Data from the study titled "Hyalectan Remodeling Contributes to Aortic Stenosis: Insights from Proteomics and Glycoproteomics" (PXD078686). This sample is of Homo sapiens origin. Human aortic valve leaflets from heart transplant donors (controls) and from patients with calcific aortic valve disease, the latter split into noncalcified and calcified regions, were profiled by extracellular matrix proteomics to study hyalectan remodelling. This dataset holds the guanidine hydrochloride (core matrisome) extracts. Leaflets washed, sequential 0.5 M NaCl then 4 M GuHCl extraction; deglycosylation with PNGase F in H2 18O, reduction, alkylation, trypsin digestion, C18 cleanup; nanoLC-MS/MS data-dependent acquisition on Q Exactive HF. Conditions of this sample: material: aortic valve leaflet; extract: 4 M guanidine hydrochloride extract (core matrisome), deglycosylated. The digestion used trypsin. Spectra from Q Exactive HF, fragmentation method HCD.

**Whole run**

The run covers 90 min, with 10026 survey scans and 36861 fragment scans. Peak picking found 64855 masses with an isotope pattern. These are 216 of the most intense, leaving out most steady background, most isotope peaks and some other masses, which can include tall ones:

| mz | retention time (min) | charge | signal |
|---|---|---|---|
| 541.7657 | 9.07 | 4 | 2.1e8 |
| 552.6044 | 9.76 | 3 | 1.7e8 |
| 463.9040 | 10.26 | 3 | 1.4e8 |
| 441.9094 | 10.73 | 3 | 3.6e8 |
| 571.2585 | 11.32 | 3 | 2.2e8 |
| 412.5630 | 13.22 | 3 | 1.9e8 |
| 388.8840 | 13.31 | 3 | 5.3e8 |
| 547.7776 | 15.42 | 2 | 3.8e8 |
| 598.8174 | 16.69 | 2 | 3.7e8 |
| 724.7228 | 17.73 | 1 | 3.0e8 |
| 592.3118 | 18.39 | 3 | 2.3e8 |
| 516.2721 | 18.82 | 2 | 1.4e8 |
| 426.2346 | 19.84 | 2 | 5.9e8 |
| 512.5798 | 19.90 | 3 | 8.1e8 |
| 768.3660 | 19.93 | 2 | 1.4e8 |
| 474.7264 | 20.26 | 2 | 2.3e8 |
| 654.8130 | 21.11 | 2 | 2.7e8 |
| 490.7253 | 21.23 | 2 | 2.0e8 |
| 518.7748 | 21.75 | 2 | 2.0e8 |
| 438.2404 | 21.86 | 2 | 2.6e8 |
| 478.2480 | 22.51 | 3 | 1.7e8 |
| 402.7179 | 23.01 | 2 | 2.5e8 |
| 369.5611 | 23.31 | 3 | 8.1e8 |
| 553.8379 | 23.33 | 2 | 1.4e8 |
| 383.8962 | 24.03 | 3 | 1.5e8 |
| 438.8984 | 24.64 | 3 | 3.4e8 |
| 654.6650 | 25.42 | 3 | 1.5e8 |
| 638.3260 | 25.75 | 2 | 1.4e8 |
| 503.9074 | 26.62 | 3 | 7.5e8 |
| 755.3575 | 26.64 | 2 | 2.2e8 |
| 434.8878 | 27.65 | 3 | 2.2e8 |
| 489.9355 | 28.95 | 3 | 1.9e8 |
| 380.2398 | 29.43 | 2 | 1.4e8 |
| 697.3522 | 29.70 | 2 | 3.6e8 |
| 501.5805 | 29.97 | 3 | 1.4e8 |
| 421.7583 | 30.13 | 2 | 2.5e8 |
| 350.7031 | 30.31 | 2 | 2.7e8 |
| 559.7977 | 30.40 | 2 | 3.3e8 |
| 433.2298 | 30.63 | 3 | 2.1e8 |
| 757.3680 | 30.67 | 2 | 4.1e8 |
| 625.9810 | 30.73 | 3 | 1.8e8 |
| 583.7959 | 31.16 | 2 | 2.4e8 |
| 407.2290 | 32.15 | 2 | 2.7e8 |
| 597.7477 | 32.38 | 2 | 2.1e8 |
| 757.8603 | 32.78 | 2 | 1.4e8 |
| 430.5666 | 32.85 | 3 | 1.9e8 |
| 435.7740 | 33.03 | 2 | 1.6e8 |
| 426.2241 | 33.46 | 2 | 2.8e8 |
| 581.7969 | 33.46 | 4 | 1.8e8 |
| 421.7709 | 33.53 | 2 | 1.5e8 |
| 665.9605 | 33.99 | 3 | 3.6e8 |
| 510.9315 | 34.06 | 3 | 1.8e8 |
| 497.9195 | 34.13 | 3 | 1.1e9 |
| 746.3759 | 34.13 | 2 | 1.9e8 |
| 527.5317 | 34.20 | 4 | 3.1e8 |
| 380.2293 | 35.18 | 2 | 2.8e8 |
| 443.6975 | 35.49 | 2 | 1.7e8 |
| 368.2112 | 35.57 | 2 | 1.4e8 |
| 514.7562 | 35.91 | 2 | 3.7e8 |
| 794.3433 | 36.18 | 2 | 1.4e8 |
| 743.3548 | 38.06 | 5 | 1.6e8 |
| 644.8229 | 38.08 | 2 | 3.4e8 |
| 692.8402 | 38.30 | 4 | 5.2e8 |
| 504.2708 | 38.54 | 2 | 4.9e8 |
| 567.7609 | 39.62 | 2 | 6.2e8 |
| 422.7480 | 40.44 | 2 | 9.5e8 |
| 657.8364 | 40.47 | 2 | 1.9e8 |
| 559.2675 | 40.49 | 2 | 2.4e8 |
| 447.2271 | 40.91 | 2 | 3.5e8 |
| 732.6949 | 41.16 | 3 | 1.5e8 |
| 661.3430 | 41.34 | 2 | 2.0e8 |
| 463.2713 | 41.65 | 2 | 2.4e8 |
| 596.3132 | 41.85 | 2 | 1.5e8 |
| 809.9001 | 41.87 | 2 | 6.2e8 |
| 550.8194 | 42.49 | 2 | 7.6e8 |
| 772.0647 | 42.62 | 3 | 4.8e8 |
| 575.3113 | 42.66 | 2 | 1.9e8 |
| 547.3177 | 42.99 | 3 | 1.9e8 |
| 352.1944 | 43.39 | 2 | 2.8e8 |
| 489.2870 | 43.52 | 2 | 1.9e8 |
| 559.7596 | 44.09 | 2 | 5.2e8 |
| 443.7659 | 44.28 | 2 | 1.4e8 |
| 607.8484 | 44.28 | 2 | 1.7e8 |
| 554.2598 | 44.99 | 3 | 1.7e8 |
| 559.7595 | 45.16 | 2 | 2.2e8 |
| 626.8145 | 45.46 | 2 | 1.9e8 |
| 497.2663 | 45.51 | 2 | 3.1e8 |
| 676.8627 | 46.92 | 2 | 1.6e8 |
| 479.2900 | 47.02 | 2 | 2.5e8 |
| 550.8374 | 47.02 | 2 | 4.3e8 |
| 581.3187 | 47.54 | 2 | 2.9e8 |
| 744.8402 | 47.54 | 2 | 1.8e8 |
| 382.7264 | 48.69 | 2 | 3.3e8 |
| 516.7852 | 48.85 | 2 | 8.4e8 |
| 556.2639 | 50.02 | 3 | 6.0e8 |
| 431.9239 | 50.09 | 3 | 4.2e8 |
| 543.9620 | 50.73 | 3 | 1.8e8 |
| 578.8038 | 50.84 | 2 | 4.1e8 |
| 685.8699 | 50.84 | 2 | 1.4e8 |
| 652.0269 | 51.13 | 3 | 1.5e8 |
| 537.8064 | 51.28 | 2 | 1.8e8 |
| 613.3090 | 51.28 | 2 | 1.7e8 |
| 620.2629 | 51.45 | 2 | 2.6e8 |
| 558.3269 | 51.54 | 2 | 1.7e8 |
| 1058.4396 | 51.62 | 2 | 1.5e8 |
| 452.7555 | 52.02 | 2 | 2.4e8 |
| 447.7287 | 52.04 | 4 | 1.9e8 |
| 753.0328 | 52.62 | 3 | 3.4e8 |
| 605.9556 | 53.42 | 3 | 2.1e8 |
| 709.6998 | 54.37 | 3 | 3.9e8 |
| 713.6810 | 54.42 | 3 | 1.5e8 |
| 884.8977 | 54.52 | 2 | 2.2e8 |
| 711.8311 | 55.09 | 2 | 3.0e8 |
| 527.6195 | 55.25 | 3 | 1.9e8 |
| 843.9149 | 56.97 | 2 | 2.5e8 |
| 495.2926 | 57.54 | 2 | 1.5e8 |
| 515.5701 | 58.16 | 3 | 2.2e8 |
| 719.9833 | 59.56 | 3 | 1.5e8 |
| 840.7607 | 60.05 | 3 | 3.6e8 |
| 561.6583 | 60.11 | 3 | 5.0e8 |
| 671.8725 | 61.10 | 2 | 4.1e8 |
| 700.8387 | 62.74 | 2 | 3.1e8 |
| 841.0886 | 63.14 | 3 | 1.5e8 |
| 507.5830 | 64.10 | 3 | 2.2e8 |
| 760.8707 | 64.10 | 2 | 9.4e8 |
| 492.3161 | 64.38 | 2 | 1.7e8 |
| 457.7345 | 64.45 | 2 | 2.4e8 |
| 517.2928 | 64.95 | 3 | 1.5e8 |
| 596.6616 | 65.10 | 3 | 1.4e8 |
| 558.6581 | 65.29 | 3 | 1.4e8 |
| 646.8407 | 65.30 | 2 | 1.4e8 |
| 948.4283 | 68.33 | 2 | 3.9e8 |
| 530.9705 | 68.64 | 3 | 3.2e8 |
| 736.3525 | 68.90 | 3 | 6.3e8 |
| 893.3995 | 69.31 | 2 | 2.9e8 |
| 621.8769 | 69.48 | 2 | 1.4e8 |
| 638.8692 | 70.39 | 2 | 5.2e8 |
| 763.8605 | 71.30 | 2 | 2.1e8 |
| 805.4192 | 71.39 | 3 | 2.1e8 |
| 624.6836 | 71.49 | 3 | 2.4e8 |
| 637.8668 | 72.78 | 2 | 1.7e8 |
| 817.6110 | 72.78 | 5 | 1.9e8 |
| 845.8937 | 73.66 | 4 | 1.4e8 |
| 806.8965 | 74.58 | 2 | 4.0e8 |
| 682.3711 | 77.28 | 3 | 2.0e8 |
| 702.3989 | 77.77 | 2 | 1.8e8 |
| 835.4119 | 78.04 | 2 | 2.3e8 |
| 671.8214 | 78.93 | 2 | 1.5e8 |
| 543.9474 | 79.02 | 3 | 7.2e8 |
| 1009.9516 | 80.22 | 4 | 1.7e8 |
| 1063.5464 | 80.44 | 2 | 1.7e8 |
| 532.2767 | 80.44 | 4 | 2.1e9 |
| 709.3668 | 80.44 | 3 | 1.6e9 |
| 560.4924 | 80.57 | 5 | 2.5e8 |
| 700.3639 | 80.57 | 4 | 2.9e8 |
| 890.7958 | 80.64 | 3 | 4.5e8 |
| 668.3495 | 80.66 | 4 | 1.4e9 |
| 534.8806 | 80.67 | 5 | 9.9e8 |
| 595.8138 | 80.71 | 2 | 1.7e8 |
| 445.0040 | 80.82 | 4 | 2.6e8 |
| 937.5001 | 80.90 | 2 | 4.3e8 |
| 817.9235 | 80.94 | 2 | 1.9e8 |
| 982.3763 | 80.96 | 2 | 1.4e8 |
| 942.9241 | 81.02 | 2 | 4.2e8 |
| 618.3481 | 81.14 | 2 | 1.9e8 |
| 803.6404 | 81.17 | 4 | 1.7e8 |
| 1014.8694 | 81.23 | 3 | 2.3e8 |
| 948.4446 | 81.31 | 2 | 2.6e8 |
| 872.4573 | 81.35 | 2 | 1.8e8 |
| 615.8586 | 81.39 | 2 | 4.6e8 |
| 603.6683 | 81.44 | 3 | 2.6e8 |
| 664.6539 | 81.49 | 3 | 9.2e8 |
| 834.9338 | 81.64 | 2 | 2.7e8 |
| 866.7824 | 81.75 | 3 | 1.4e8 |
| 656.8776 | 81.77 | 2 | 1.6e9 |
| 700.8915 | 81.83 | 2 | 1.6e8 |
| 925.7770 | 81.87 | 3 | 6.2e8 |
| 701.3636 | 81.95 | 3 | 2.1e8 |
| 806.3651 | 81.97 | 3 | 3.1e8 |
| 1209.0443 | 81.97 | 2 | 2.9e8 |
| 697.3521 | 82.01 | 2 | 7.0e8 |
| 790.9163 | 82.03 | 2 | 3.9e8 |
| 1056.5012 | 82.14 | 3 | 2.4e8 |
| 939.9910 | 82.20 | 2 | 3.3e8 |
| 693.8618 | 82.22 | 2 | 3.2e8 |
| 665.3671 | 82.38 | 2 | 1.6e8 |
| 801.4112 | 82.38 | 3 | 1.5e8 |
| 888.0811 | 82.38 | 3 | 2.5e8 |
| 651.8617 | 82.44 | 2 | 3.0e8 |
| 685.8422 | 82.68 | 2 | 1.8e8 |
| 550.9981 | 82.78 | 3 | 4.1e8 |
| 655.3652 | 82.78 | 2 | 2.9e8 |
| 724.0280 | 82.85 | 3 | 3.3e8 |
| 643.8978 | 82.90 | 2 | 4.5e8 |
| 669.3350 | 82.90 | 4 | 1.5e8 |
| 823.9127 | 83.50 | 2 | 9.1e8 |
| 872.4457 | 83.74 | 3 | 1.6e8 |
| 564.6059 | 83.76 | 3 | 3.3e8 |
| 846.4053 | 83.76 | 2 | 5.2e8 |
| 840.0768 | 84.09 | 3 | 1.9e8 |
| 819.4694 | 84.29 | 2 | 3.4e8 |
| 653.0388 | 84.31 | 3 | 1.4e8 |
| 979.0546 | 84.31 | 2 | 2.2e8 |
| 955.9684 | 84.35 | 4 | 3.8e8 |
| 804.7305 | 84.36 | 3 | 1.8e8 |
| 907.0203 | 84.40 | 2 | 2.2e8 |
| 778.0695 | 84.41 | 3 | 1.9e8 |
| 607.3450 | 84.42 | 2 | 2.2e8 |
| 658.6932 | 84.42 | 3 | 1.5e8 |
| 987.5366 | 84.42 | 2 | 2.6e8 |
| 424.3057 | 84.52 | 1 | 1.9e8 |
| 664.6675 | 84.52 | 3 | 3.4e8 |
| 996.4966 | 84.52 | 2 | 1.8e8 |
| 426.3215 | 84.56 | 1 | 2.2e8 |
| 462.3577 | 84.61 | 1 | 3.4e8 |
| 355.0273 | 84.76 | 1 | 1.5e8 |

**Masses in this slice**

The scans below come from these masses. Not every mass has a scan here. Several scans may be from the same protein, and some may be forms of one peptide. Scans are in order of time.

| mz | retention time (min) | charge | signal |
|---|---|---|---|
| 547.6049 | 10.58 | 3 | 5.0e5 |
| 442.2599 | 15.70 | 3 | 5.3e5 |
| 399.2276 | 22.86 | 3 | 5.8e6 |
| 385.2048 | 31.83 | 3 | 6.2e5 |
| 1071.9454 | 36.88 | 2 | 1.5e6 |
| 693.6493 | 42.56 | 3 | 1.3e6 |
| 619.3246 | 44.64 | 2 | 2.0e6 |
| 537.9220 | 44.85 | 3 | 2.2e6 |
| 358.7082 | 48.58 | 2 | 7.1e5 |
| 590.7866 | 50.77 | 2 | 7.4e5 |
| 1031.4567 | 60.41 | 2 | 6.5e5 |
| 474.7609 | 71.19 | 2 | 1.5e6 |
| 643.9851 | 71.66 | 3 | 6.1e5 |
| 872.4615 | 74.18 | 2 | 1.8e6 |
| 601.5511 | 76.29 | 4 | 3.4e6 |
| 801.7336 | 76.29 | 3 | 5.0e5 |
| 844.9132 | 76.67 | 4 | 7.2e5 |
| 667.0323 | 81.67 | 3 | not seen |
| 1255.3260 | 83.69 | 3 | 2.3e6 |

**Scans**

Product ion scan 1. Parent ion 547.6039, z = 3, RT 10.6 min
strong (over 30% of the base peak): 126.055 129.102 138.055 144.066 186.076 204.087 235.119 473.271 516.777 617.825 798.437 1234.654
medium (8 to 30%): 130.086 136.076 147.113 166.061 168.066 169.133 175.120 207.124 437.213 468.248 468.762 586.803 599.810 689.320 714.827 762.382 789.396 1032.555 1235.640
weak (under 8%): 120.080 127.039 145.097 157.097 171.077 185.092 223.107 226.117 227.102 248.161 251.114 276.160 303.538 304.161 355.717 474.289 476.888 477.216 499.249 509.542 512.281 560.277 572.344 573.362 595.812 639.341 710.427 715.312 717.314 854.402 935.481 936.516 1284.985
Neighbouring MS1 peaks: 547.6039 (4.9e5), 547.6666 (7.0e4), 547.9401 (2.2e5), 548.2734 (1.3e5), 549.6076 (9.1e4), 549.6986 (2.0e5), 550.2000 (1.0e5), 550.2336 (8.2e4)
Plausible peptides: {"TTPHPEVPQTK plus O-linked sugar of composition HexNAc2 (+406.159 Da), site not determined": 0.90}
Source protein: Isoform 4 of Target of Nesh-SH3 (ABI3BP, Q7Z7G0-4)
Explained peaks:
147.113 → y1+
248.161 → y2+
473.271 → y4+
572.344 → y5+
798.437 → y7+
935.481 → y8+
468.248 → y8++
1032.555 → y9+
516.777 → y9++
437.213 → b4+
762.382 → b7+
129.102 → y1-H2O+
130.086 → y1-NH3+
185.092 → b2-H2O+
138.055 → HexNAc fragment oxonium
144.066 → HexNAc fragment oxonium
168.066 → HexNAc-2H2O oxonium
186.076 → HexNAc-H2O oxonium
204.087 → HexNAc oxonium
617.825 → Y0++
1234.654 → Y0+
207.124 → int PH-CO
226.117 → int PQ
227.102 → int PE
235.119 → int PH

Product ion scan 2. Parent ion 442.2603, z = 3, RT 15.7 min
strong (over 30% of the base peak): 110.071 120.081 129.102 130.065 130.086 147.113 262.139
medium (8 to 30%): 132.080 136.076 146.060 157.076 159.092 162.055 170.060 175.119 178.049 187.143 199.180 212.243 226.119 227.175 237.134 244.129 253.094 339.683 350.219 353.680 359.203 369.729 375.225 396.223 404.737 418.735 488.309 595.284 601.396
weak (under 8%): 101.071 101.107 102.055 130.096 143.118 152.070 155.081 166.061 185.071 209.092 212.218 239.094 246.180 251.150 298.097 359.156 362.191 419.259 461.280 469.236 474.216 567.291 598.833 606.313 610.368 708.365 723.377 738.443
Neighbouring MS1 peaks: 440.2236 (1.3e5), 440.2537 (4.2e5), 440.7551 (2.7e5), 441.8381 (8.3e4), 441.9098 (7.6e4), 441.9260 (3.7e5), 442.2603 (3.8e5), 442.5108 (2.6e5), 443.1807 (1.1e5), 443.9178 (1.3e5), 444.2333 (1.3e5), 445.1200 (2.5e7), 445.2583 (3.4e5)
Plausible peptides: not identified

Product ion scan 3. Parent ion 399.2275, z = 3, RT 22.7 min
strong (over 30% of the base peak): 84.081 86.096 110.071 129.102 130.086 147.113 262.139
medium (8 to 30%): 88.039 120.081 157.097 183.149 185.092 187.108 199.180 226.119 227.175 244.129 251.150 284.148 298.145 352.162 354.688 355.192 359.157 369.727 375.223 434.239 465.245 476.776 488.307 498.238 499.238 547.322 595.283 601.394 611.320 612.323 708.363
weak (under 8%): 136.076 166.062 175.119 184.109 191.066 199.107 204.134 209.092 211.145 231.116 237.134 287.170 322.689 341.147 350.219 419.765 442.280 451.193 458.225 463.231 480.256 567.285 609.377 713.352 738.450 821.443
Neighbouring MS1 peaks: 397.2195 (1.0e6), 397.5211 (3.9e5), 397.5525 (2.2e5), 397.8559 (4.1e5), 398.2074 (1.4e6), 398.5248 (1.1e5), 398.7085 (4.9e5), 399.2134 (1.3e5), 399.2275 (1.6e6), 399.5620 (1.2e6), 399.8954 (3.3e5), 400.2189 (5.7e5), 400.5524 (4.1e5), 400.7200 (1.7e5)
Plausible peptides: none found

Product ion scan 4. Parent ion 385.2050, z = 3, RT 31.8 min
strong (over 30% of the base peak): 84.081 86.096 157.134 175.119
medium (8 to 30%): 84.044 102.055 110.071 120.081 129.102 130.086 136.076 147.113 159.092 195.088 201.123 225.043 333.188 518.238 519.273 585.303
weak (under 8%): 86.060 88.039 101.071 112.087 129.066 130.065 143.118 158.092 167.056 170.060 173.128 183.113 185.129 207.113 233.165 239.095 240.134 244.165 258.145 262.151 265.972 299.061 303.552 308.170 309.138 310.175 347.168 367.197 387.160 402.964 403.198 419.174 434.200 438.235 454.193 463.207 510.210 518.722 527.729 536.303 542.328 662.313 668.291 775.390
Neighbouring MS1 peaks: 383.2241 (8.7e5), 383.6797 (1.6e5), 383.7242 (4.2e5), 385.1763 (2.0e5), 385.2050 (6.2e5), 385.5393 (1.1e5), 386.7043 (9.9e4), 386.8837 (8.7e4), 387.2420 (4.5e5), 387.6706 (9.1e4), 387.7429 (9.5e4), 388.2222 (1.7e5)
Plausible peptides: {"EKYLTWASR": 0.90}
Explained peaks:
175.119 → y1+
262.151 → y2+
333.188 → y3+
258.145 → b2+
158.092 → y1-NH3+
240.134 → b2-H2O+
403.198 → b3-H2O+
102.055 → a1+
84.044 → immonium E-H2O
84.081 → immonium K-NH3
86.096 → immonium L/I
112.087 → immonium R-NH3
136.076 → immonium Y
159.092 → immonium W

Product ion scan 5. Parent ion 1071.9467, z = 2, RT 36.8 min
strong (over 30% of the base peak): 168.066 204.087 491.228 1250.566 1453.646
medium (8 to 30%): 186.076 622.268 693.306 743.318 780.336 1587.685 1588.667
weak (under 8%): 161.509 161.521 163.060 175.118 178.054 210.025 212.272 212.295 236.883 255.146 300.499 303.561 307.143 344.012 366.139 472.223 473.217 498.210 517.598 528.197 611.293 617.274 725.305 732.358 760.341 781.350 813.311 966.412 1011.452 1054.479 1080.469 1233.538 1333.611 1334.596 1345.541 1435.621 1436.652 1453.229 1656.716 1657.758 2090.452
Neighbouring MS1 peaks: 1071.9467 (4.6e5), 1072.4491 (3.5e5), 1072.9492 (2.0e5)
Plausible peptides: {"LGN[+892.3172]WSAMPSC[+57.0215]K": 0.90}
Source protein: Beta-2-glycoprotein 1 (APOH, P02749)
Explained peaks:
307.143 → y2+
491.228 → y4+
622.268 → y5+
693.306 → y6+
780.336 → y7+
966.412 → y8+
760.341 → b7+
473.217 → y4-H2O+
611.293 → b6-H2O+
743.318 → b7-NH3+
168.066 → HexNAc-2H2O oxonium
186.076 → HexNAc-H2O oxonium
204.087 → HexNAc oxonium
366.139 → HexHexNAc oxonium
528.197 → Hex2HexNAc oxonium
1250.566 → Y0+
1453.646 → Y1+
1656.716 → Y2+

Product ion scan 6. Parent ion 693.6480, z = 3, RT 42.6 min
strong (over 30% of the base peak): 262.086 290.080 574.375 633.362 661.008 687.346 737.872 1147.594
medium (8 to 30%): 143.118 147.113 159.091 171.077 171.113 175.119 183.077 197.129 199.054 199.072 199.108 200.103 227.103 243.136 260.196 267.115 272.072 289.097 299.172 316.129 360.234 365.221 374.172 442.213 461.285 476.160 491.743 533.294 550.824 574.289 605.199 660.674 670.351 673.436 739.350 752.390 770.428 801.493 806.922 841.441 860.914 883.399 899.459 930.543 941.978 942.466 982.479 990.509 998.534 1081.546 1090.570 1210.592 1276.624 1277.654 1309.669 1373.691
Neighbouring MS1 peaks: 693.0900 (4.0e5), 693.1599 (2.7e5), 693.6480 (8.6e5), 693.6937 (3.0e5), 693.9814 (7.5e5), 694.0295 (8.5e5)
Plausible peptides: {"C[+57.0215]EWETPEGC[+57.0215]EQVLTGKR": 0.99}
Source protein: C4b-binding protein alpha chain (C4BPA, P04003)
Explained peaks:
175.119 → y1+
360.234 → y3+
461.285 → y4+
574.375 → y5+
673.436 → y6+
801.493 → y7+
930.543 → y8+
1090.570 → y9+
1147.594 → y10+
1276.624 → y11+
1373.691 → y12+
687.346 → y12++
737.872 → y13++
290.080 → b2+
476.160 → b3+
605.199 → b4+
272.072 → b2-H2O+
262.086 → a2+
171.113 → int TP-CO
199.108 → int TP
227.103 → int PE
316.129 → int EW
159.091 → immonium W

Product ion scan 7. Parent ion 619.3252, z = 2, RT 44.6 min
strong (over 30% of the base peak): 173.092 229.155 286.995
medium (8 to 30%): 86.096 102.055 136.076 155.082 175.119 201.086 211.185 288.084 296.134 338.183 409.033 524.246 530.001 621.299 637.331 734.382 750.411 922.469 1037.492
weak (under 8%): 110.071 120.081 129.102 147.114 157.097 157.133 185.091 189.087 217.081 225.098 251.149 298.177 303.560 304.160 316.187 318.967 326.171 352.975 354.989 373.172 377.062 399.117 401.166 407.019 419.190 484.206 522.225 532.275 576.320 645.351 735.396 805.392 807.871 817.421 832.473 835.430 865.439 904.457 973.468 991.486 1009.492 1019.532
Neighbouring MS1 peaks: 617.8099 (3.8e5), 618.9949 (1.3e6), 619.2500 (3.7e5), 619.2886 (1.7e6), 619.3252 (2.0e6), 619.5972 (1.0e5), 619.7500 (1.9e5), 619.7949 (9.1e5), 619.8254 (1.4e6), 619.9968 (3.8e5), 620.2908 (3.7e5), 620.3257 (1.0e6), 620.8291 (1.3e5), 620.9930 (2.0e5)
Plausible peptides: {"SHAPEVITSSPL": 0.99}
Source protein: Coagulation factor X (F10, P00742)
Explained peaks:
229.155 → y2+
316.187 → y3+
225.098 → b2+
296.134 → b3+
522.225 → b5+
621.299 → b6+
734.382 → b7+
835.430 → b8+
922.469 → b9+
1009.492 → b10+
298.177 → y3-H2O+
817.421 → b8-H2O+
904.457 → b9-H2O+
991.486 → b10-H2O+
326.171 → int PEV
373.172 → int TSSP
86.096 → immonium L/I
102.055 → immonium E
110.071 → immonium H

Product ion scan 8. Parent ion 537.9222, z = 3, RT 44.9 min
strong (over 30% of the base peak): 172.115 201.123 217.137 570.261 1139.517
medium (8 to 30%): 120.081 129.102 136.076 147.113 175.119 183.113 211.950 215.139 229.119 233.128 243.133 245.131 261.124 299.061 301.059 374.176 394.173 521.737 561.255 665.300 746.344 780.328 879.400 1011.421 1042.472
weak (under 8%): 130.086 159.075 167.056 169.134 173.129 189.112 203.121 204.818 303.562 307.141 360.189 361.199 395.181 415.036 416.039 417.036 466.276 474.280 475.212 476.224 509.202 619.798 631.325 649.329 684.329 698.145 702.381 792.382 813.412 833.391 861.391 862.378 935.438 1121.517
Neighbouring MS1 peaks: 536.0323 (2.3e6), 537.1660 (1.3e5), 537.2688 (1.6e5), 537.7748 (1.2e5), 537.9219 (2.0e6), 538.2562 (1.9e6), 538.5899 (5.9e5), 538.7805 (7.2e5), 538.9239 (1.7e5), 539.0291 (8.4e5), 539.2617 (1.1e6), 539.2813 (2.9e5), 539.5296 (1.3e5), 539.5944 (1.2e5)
Plausible peptides: {"MLEVPYVDRN[+0.9840]SC[+57.0215]K": 0.99}
Source protein: Coagulation factor X (F10, P00742)
Explained peaks:
147.113 → y1+
307.141 → y2+
394.173 → y3+
509.202 → y4+
665.300 → y5+
780.328 → y6+
879.400 → y7+
1042.472 → y8+
521.737 → y8++
1139.517 → y9+
570.261 → y9++
619.798 → y10++
684.329 → y11++
245.131 → b2+
374.176 → b3+
129.102 → y1-H2O+
130.086 → y1-NH3+
861.391 → y7-H2O+
862.378 → y7-NH3+
1121.517 → y9-H2O+
561.255 → y9-H2O++
217.137 → a2+
201.123 → int EV-CO
215.139 → int LE-CO
229.119 → int EV
233.128 → int PY-CO
243.133 → int LE
261.124 → int PY
360.189 → int VPY
631.325 → int PYVDR
746.344 → int PYVDRN[+0.9840]
136.076 → immonium Y

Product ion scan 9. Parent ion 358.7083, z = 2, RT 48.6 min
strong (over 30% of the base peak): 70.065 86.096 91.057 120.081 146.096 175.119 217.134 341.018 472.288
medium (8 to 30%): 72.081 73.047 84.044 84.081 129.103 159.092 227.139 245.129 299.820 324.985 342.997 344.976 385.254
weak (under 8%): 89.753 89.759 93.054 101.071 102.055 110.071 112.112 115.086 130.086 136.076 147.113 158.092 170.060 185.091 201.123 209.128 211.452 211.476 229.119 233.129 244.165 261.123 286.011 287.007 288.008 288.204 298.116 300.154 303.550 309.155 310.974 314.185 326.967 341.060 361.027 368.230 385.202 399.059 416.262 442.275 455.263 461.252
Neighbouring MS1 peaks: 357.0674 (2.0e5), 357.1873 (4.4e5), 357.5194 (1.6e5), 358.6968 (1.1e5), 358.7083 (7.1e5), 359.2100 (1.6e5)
Plausible peptides: unassigned

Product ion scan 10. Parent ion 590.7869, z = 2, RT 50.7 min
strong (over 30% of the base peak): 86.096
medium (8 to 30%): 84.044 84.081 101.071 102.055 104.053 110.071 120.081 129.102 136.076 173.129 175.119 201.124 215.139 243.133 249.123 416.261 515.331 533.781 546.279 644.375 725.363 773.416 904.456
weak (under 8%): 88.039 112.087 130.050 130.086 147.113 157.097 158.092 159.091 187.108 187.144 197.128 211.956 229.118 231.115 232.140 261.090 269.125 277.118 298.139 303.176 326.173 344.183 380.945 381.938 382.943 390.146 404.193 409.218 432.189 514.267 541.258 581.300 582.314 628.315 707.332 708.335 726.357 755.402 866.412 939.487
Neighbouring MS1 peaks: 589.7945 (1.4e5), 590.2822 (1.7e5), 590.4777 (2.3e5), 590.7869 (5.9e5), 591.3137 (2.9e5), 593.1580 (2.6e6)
Plausible peptides: {"EFMEEVIQR": 0.99}
Source protein: von Willebrand factor (VWF, P04275)
Explained peaks:
175.119 → y1+
303.176 → y2+
416.261 → y3+
515.331 → y4+
644.375 → y5+
773.416 → y6+
904.456 → y7+
277.118 → b2+
158.092 → y1-NH3+
755.402 → y6-H2O+
390.146 → b3-H2O+
102.055 → a1+
249.123 → a2+
201.124 → int EV-CO
229.118 → int EV
261.090 → int ME
84.044 → immonium E-H2O
86.096 → immonium L/I
101.071 → immonium Q
104.053 → immonium M
112.087 → immonium R-NH3
120.081 → immonium F
Likely also present: IETIPNGYFK/2 at m/z 591.31, with y1+ 147.113, b2+ 243.133, b3+ 344.183, y4+ 514.267, y6+ 725.363, y8+ 939.487

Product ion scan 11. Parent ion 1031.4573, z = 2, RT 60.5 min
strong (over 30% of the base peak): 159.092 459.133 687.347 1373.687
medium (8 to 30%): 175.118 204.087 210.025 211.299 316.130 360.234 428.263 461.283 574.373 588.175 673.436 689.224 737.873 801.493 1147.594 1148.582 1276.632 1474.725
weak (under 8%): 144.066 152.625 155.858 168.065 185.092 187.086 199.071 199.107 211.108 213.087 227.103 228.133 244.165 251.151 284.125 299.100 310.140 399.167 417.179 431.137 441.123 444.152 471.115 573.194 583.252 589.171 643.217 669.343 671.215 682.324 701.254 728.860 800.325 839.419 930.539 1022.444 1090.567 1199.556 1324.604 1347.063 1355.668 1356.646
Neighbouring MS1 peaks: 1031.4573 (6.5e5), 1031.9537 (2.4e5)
Compared with scan 6, this peptide measures about 17.02 Da lighter. Shared peaks include that scan's y7+, y8+, y9+, y10+, y11+, y12+, y12++ and y13++. Moved by the same mass: scan 6's b3+ to 459.133, b4+ to 588.175.
Plausible peptides: {"C[+39.9949]EWETPEGC[+57.0215]EQVLTGKR": 0.70, "something unlisted": 0.30}
Source protein: C4b-binding protein alpha chain (C4BPA, P04003), if the peptide is right
Explained peaks:
175.118 → y1+
360.234 → y3+
461.283 → y4+
574.373 → y5+
673.436 → y6+
801.493 → y7+
930.539 → y8+
1090.567 → y9+
1147.594 → y10+
1276.632 → y11+
1373.687 → y12+
687.347 → y12++
1474.725 → y13+
737.873 → y13++
459.133 → b3+
588.175 → b4+
689.224 → b5+
1355.668 → y12-H2O+
1356.646 → y12-NH3+
728.860 → y13-H2O++
441.123 → b3-H2O+
671.215 → b5-H2O+
431.137 → a3+
1022.444 → parent-H2O++
199.107 → int TP
227.103 → int PE
228.133 → int QV
284.125 → int PEG
316.130 → int EW
399.167 → int WET-H2O
417.179 → int WET
444.152 → int PEGC[+57.0215]
573.194 → int PEGC[+57.0215]E
701.254 → int PEGC[+57.0215]EQ
159.092 → immonium W

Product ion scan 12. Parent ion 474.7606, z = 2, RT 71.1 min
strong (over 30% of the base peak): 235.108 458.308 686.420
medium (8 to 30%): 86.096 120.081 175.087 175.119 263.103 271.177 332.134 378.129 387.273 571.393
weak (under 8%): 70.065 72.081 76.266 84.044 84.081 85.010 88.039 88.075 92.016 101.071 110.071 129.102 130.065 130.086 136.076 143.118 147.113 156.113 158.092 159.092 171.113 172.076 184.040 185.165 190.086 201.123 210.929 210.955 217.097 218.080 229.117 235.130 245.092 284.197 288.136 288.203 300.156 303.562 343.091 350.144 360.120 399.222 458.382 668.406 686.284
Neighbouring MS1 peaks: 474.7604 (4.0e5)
Plausible peptides: {"DFDIAVLR": 0.99}
Source protein: Coagulation factor X (F10, P00742)
Explained peaks:
175.119 → y1+
288.203 → y2+
387.273 → y3+
458.308 → y4+
571.393 → y5+
686.420 → y6+
263.103 → b2+
378.129 → b3+
158.092 → y1-NH3+
271.177 → y2-NH3+
668.406 → y6-H2O+
245.092 → b2-H2O+
360.120 → b3-H2O+
88.039 → a1+
235.108 → a2+
143.118 → int AV-CO
171.113 → int AV
201.123 → int DI-CO
229.117 → int DI
284.197 → int IAV
300.156 → int DIA
399.222 → int DIAV
72.081 → immonium V
86.096 → immonium L/I
120.081 → immonium F

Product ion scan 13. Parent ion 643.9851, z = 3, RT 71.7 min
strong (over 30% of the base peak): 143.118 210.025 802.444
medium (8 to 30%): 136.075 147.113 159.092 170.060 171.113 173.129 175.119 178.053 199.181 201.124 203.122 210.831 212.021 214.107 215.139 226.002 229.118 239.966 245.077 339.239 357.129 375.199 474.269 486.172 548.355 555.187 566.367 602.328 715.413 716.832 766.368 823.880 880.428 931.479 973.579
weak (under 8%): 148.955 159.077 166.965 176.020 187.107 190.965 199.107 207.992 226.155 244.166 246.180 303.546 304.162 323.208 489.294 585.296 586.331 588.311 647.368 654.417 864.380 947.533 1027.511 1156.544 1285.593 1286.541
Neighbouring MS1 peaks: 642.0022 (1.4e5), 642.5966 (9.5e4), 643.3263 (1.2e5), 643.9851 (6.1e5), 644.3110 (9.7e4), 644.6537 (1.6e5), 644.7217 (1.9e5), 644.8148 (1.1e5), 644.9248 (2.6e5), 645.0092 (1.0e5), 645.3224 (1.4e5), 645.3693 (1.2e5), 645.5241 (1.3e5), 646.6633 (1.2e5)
Plausible peptides: {"AVLDVFEEGTEASAATAVK plus a sodium ion in place of a proton (+21.982 Da), site not determined": 0.90}
Source protein: Alpha-1-antichymotrypsin (SERPINA3, P01011)
Explained peaks:
147.113 → y1+
246.180 → y2+
647.368 → y7+
1027.511 → y11+
1156.544 → y12+
1285.593 → y13+
716.832 → y14++
766.368 → y15++
823.880 → y16++
880.428 → y17++
171.113 → b2+
201.124 → y4-NH3++
143.118 → a2+

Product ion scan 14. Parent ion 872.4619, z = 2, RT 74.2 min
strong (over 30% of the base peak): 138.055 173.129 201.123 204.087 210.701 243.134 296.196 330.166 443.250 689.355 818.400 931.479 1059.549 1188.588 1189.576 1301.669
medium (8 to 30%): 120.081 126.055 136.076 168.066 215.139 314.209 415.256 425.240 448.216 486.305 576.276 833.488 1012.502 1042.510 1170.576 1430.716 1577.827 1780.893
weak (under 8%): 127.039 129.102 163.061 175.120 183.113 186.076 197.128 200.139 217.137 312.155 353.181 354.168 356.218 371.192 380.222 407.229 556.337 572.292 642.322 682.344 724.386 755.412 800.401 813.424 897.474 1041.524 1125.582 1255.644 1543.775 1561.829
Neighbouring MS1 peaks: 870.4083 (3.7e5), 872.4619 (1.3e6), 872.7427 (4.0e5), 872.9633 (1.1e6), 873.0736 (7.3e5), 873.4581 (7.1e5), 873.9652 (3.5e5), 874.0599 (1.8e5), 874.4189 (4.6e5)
Plausible peptides: {"LSLEIEQLELQRDSA": 0.99}
Source protein: C4b-binding protein alpha chain (C4BPA, P04003)
Explained peaks:
448.216 → y4+
576.276 → y5+
689.355 → y6+
818.400 → y7+
931.479 → y8+
1059.549 → y9+
1188.588 → y10+
1301.669 → y11+
1430.716 → y12+
1543.775 → y13+
201.123 → b2+
314.209 → b3+
443.250 → b4+
556.337 → b5+
813.424 → b7+
800.401 → y7-H2O+
1041.524 → y9-H2O+
1042.510 → y9-NH3+
1170.576 → y10-H2O+
642.322 → y11-H2O++
183.113 → b2-H2O+
296.196 → b3-H2O+
425.240 → b4-H2O+
173.129 → a2+
415.256 → a4+
215.139 → int LE-CO
243.134 → int LE
312.155 → int SLE-H2O
330.166 → int SLE
353.181 → int IEQ-H2O
356.218 → int LEI
371.192 → int IEQ

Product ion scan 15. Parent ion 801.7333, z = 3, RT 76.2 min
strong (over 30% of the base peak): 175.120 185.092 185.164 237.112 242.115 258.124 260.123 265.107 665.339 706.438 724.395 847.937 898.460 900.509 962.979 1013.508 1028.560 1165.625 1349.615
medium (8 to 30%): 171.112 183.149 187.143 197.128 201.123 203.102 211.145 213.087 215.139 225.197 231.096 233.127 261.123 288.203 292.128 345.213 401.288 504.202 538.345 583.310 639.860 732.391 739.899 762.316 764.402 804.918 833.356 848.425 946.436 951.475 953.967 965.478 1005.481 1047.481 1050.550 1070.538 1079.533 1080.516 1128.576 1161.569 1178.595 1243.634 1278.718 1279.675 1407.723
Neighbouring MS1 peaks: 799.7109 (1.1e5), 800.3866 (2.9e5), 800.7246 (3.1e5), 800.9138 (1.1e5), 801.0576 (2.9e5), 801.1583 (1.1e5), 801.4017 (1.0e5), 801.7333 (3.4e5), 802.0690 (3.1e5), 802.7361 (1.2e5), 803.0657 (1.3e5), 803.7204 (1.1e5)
Plausible peptides: {"FN[+0.9840]LTETSEAEIHQSFQHLLR with an M+2 precursor": 0.90}
Source protein: Alpha-1-antichymotrypsin (SERPINA3, P01011)
Explained peaks:
175.120 → y1+
288.203 → y2+
401.288 → y3+
538.345 → y4+
900.509 → y7+
1028.560 → y8+
1165.625 → y9+
583.310 → y9++
1278.718 → y10+
639.860 → y10++
739.899 → y12++
847.937 → y14++
898.460 → y15++
962.979 → y16++
1013.508 → y17++
953.967 → y16-H2O++

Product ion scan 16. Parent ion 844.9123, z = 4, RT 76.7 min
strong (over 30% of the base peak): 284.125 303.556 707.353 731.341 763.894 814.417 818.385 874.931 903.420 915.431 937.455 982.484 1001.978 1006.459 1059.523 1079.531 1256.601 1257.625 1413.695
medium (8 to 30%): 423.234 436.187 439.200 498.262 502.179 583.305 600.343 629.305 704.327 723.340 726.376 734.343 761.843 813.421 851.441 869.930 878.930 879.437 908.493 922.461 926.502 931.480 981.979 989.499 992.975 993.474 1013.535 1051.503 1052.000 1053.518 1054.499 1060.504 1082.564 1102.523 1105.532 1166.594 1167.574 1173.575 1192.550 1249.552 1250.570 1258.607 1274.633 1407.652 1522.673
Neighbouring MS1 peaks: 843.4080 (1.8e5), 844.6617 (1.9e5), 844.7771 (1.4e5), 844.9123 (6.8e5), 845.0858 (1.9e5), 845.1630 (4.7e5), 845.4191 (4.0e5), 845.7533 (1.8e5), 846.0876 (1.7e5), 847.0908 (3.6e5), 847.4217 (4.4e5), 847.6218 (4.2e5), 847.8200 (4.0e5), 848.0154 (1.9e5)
Plausible peptides: unidentified

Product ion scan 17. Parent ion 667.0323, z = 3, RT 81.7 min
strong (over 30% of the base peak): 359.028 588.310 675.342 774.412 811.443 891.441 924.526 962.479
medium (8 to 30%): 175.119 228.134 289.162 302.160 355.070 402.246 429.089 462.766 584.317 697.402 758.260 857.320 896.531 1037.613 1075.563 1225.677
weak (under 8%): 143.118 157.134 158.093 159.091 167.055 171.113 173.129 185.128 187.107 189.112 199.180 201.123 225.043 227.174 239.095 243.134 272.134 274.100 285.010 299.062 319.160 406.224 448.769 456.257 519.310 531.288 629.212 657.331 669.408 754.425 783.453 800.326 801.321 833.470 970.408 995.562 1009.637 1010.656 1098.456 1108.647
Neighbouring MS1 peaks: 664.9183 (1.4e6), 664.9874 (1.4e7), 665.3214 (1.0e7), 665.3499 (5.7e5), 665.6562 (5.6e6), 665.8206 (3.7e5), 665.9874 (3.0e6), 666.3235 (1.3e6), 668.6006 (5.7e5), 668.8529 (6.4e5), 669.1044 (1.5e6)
Plausible peptides: {"GRLEQLGGLLAN[+0.9840]VSGELGGR with an M+2 precursor": 0.90}
Source protein: EMILIN-1 (EMILIN1, Q9Y6C2)
Explained peaks:
175.119 → y1+
289.162 → y3+
402.246 → y4+
531.288 → y5+
588.310 → y6+
675.342 → y7+
774.412 → y8+
456.257 → b4+
584.317 → b5+
697.402 → b6+
754.425 → b7+
811.443 → b8+
406.224 → b8++
924.526 → b9+
462.766 → b9++
1037.613 → b10+
519.310 → b10++
1108.647 → b11+
158.093 → y1-NH3+
272.134 → y3-NH3+
657.331 → y7-H2O+
669.408 → a6+
783.453 → a8+
896.531 → a9+
143.118 → int LG-CO
157.134 → int LA-CO
171.113 → int LG
185.128 → int LA
187.107 → int VS
199.180 → int LL-CO
227.174 → int LL
228.134 → int LGG
243.134 → int LE

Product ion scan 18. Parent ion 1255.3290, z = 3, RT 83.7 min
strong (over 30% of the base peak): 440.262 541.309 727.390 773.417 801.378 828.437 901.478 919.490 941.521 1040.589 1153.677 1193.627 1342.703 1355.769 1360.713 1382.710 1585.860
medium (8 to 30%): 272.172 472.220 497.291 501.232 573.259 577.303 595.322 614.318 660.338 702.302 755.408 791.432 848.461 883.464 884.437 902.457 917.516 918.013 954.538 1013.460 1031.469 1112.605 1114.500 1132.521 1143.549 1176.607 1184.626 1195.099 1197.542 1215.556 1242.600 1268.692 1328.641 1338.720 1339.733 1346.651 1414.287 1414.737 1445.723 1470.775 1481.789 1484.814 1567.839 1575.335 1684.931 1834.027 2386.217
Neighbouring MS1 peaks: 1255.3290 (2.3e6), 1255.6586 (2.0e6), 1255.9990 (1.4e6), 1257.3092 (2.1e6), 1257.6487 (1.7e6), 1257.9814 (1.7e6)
Plausible peptides: {"VGSAADIPIN[+0.9840]ISETDLSLLTATVVPPSGREEPC[+57.0215]LLK": 0.40, "VGSAADIPINISETDLSLLTATVVPPSGREEPC[+57.0215]LLK with an M+1 precursor": 0.10, "something unlisted": 0.50}
Either deamidation, or the instrument picked a heavier isotope.
Source protein: Filamin-A (FLNA, P21333), if the peptide is right
Explained peaks for the first candidate:
1382.710 → y12+
1481.789 → y13+
1040.589 → y19++
1470.775 → y27++
501.232 → b6+
614.318 → b7+
1567.839 → b31++

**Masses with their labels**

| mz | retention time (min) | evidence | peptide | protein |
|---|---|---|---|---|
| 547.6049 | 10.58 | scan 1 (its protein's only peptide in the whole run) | TTPHPEVPQTK + O-linked sugar of composition HexNAc2 (+406.159 Da) (site open) | ABI3BP (rests on one peptide) |
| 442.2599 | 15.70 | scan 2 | not assigned | - |
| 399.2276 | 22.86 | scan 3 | not assigned | - |
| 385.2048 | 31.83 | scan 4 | EKYLTWASR | - |
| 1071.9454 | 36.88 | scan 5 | LGN[+892.3172]WSAMPSC[+57.0215]K | APOH |
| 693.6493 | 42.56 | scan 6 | C[+57.0215]EWETPEGC[+57.0215]EQVLTGKR | C4BPA |
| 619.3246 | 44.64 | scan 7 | SHAPEVITSSPL | F10 |
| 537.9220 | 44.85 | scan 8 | MLEVPYVDRN[+0.9840]SC[+57.0215]K | F10 |
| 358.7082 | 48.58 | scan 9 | not assigned | - |
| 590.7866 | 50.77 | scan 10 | EFMEEVIQR | VWF |
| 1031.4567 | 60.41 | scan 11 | C[+39.9949]EWETPEGC[+57.0215]EQVLTGKR (uncertain) | C4BPA, if the peptide is right |
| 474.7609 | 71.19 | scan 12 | DFDIAVLR | F10 |
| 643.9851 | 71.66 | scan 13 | AVLDVFEEGTEASAATAVK with a sodium ion in place of a proton (+21.982 Da); the site is not settled | SERPINA3 |
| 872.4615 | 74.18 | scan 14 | LSLEIEQLELQRDSA | C4BPA |
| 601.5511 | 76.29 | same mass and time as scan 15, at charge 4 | FN[+0.9840]LTETSEAEIHQSFQHLLR with an M+2 precursor | SERPINA3 |
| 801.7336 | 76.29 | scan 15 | FN[+0.9840]LTETSEAEIHQSFQHLLR with an M+2 precursor | SERPINA3 |
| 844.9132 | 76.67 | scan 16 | not assigned | - |
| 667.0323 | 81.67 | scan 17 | GRLEQLGGLLAN[+0.9840]VSGELGGR with an M+2 precursor | EMILIN1 |
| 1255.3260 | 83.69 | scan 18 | VGSAADIPIN[+0.9840]ISETDLSLLTATVVPPSGREEPC[+57.0215]LLK (only a guess) | FLNA, if the peptide is right |

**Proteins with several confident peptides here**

- Scans 6 and 14: 2 peptides of C4b-binding protein alpha chain (C4BPA, P04003). These scans cover residues 538-554 and 574-588 of its 597 residues. Scan 11 may belong here too.
- Scans 7, 8 and 12: 3 peptides of Coagulation factor X (F10, P00742). These scans cover residues 320-327, 379-391 and 476-487 of its 488 residues.
- Scans 13 and 15: 2 peptides of Alpha-1-antichymotrypsin (SERPINA3, P01011). These scans cover residues 105-124 and 361-379 of its 423 residues.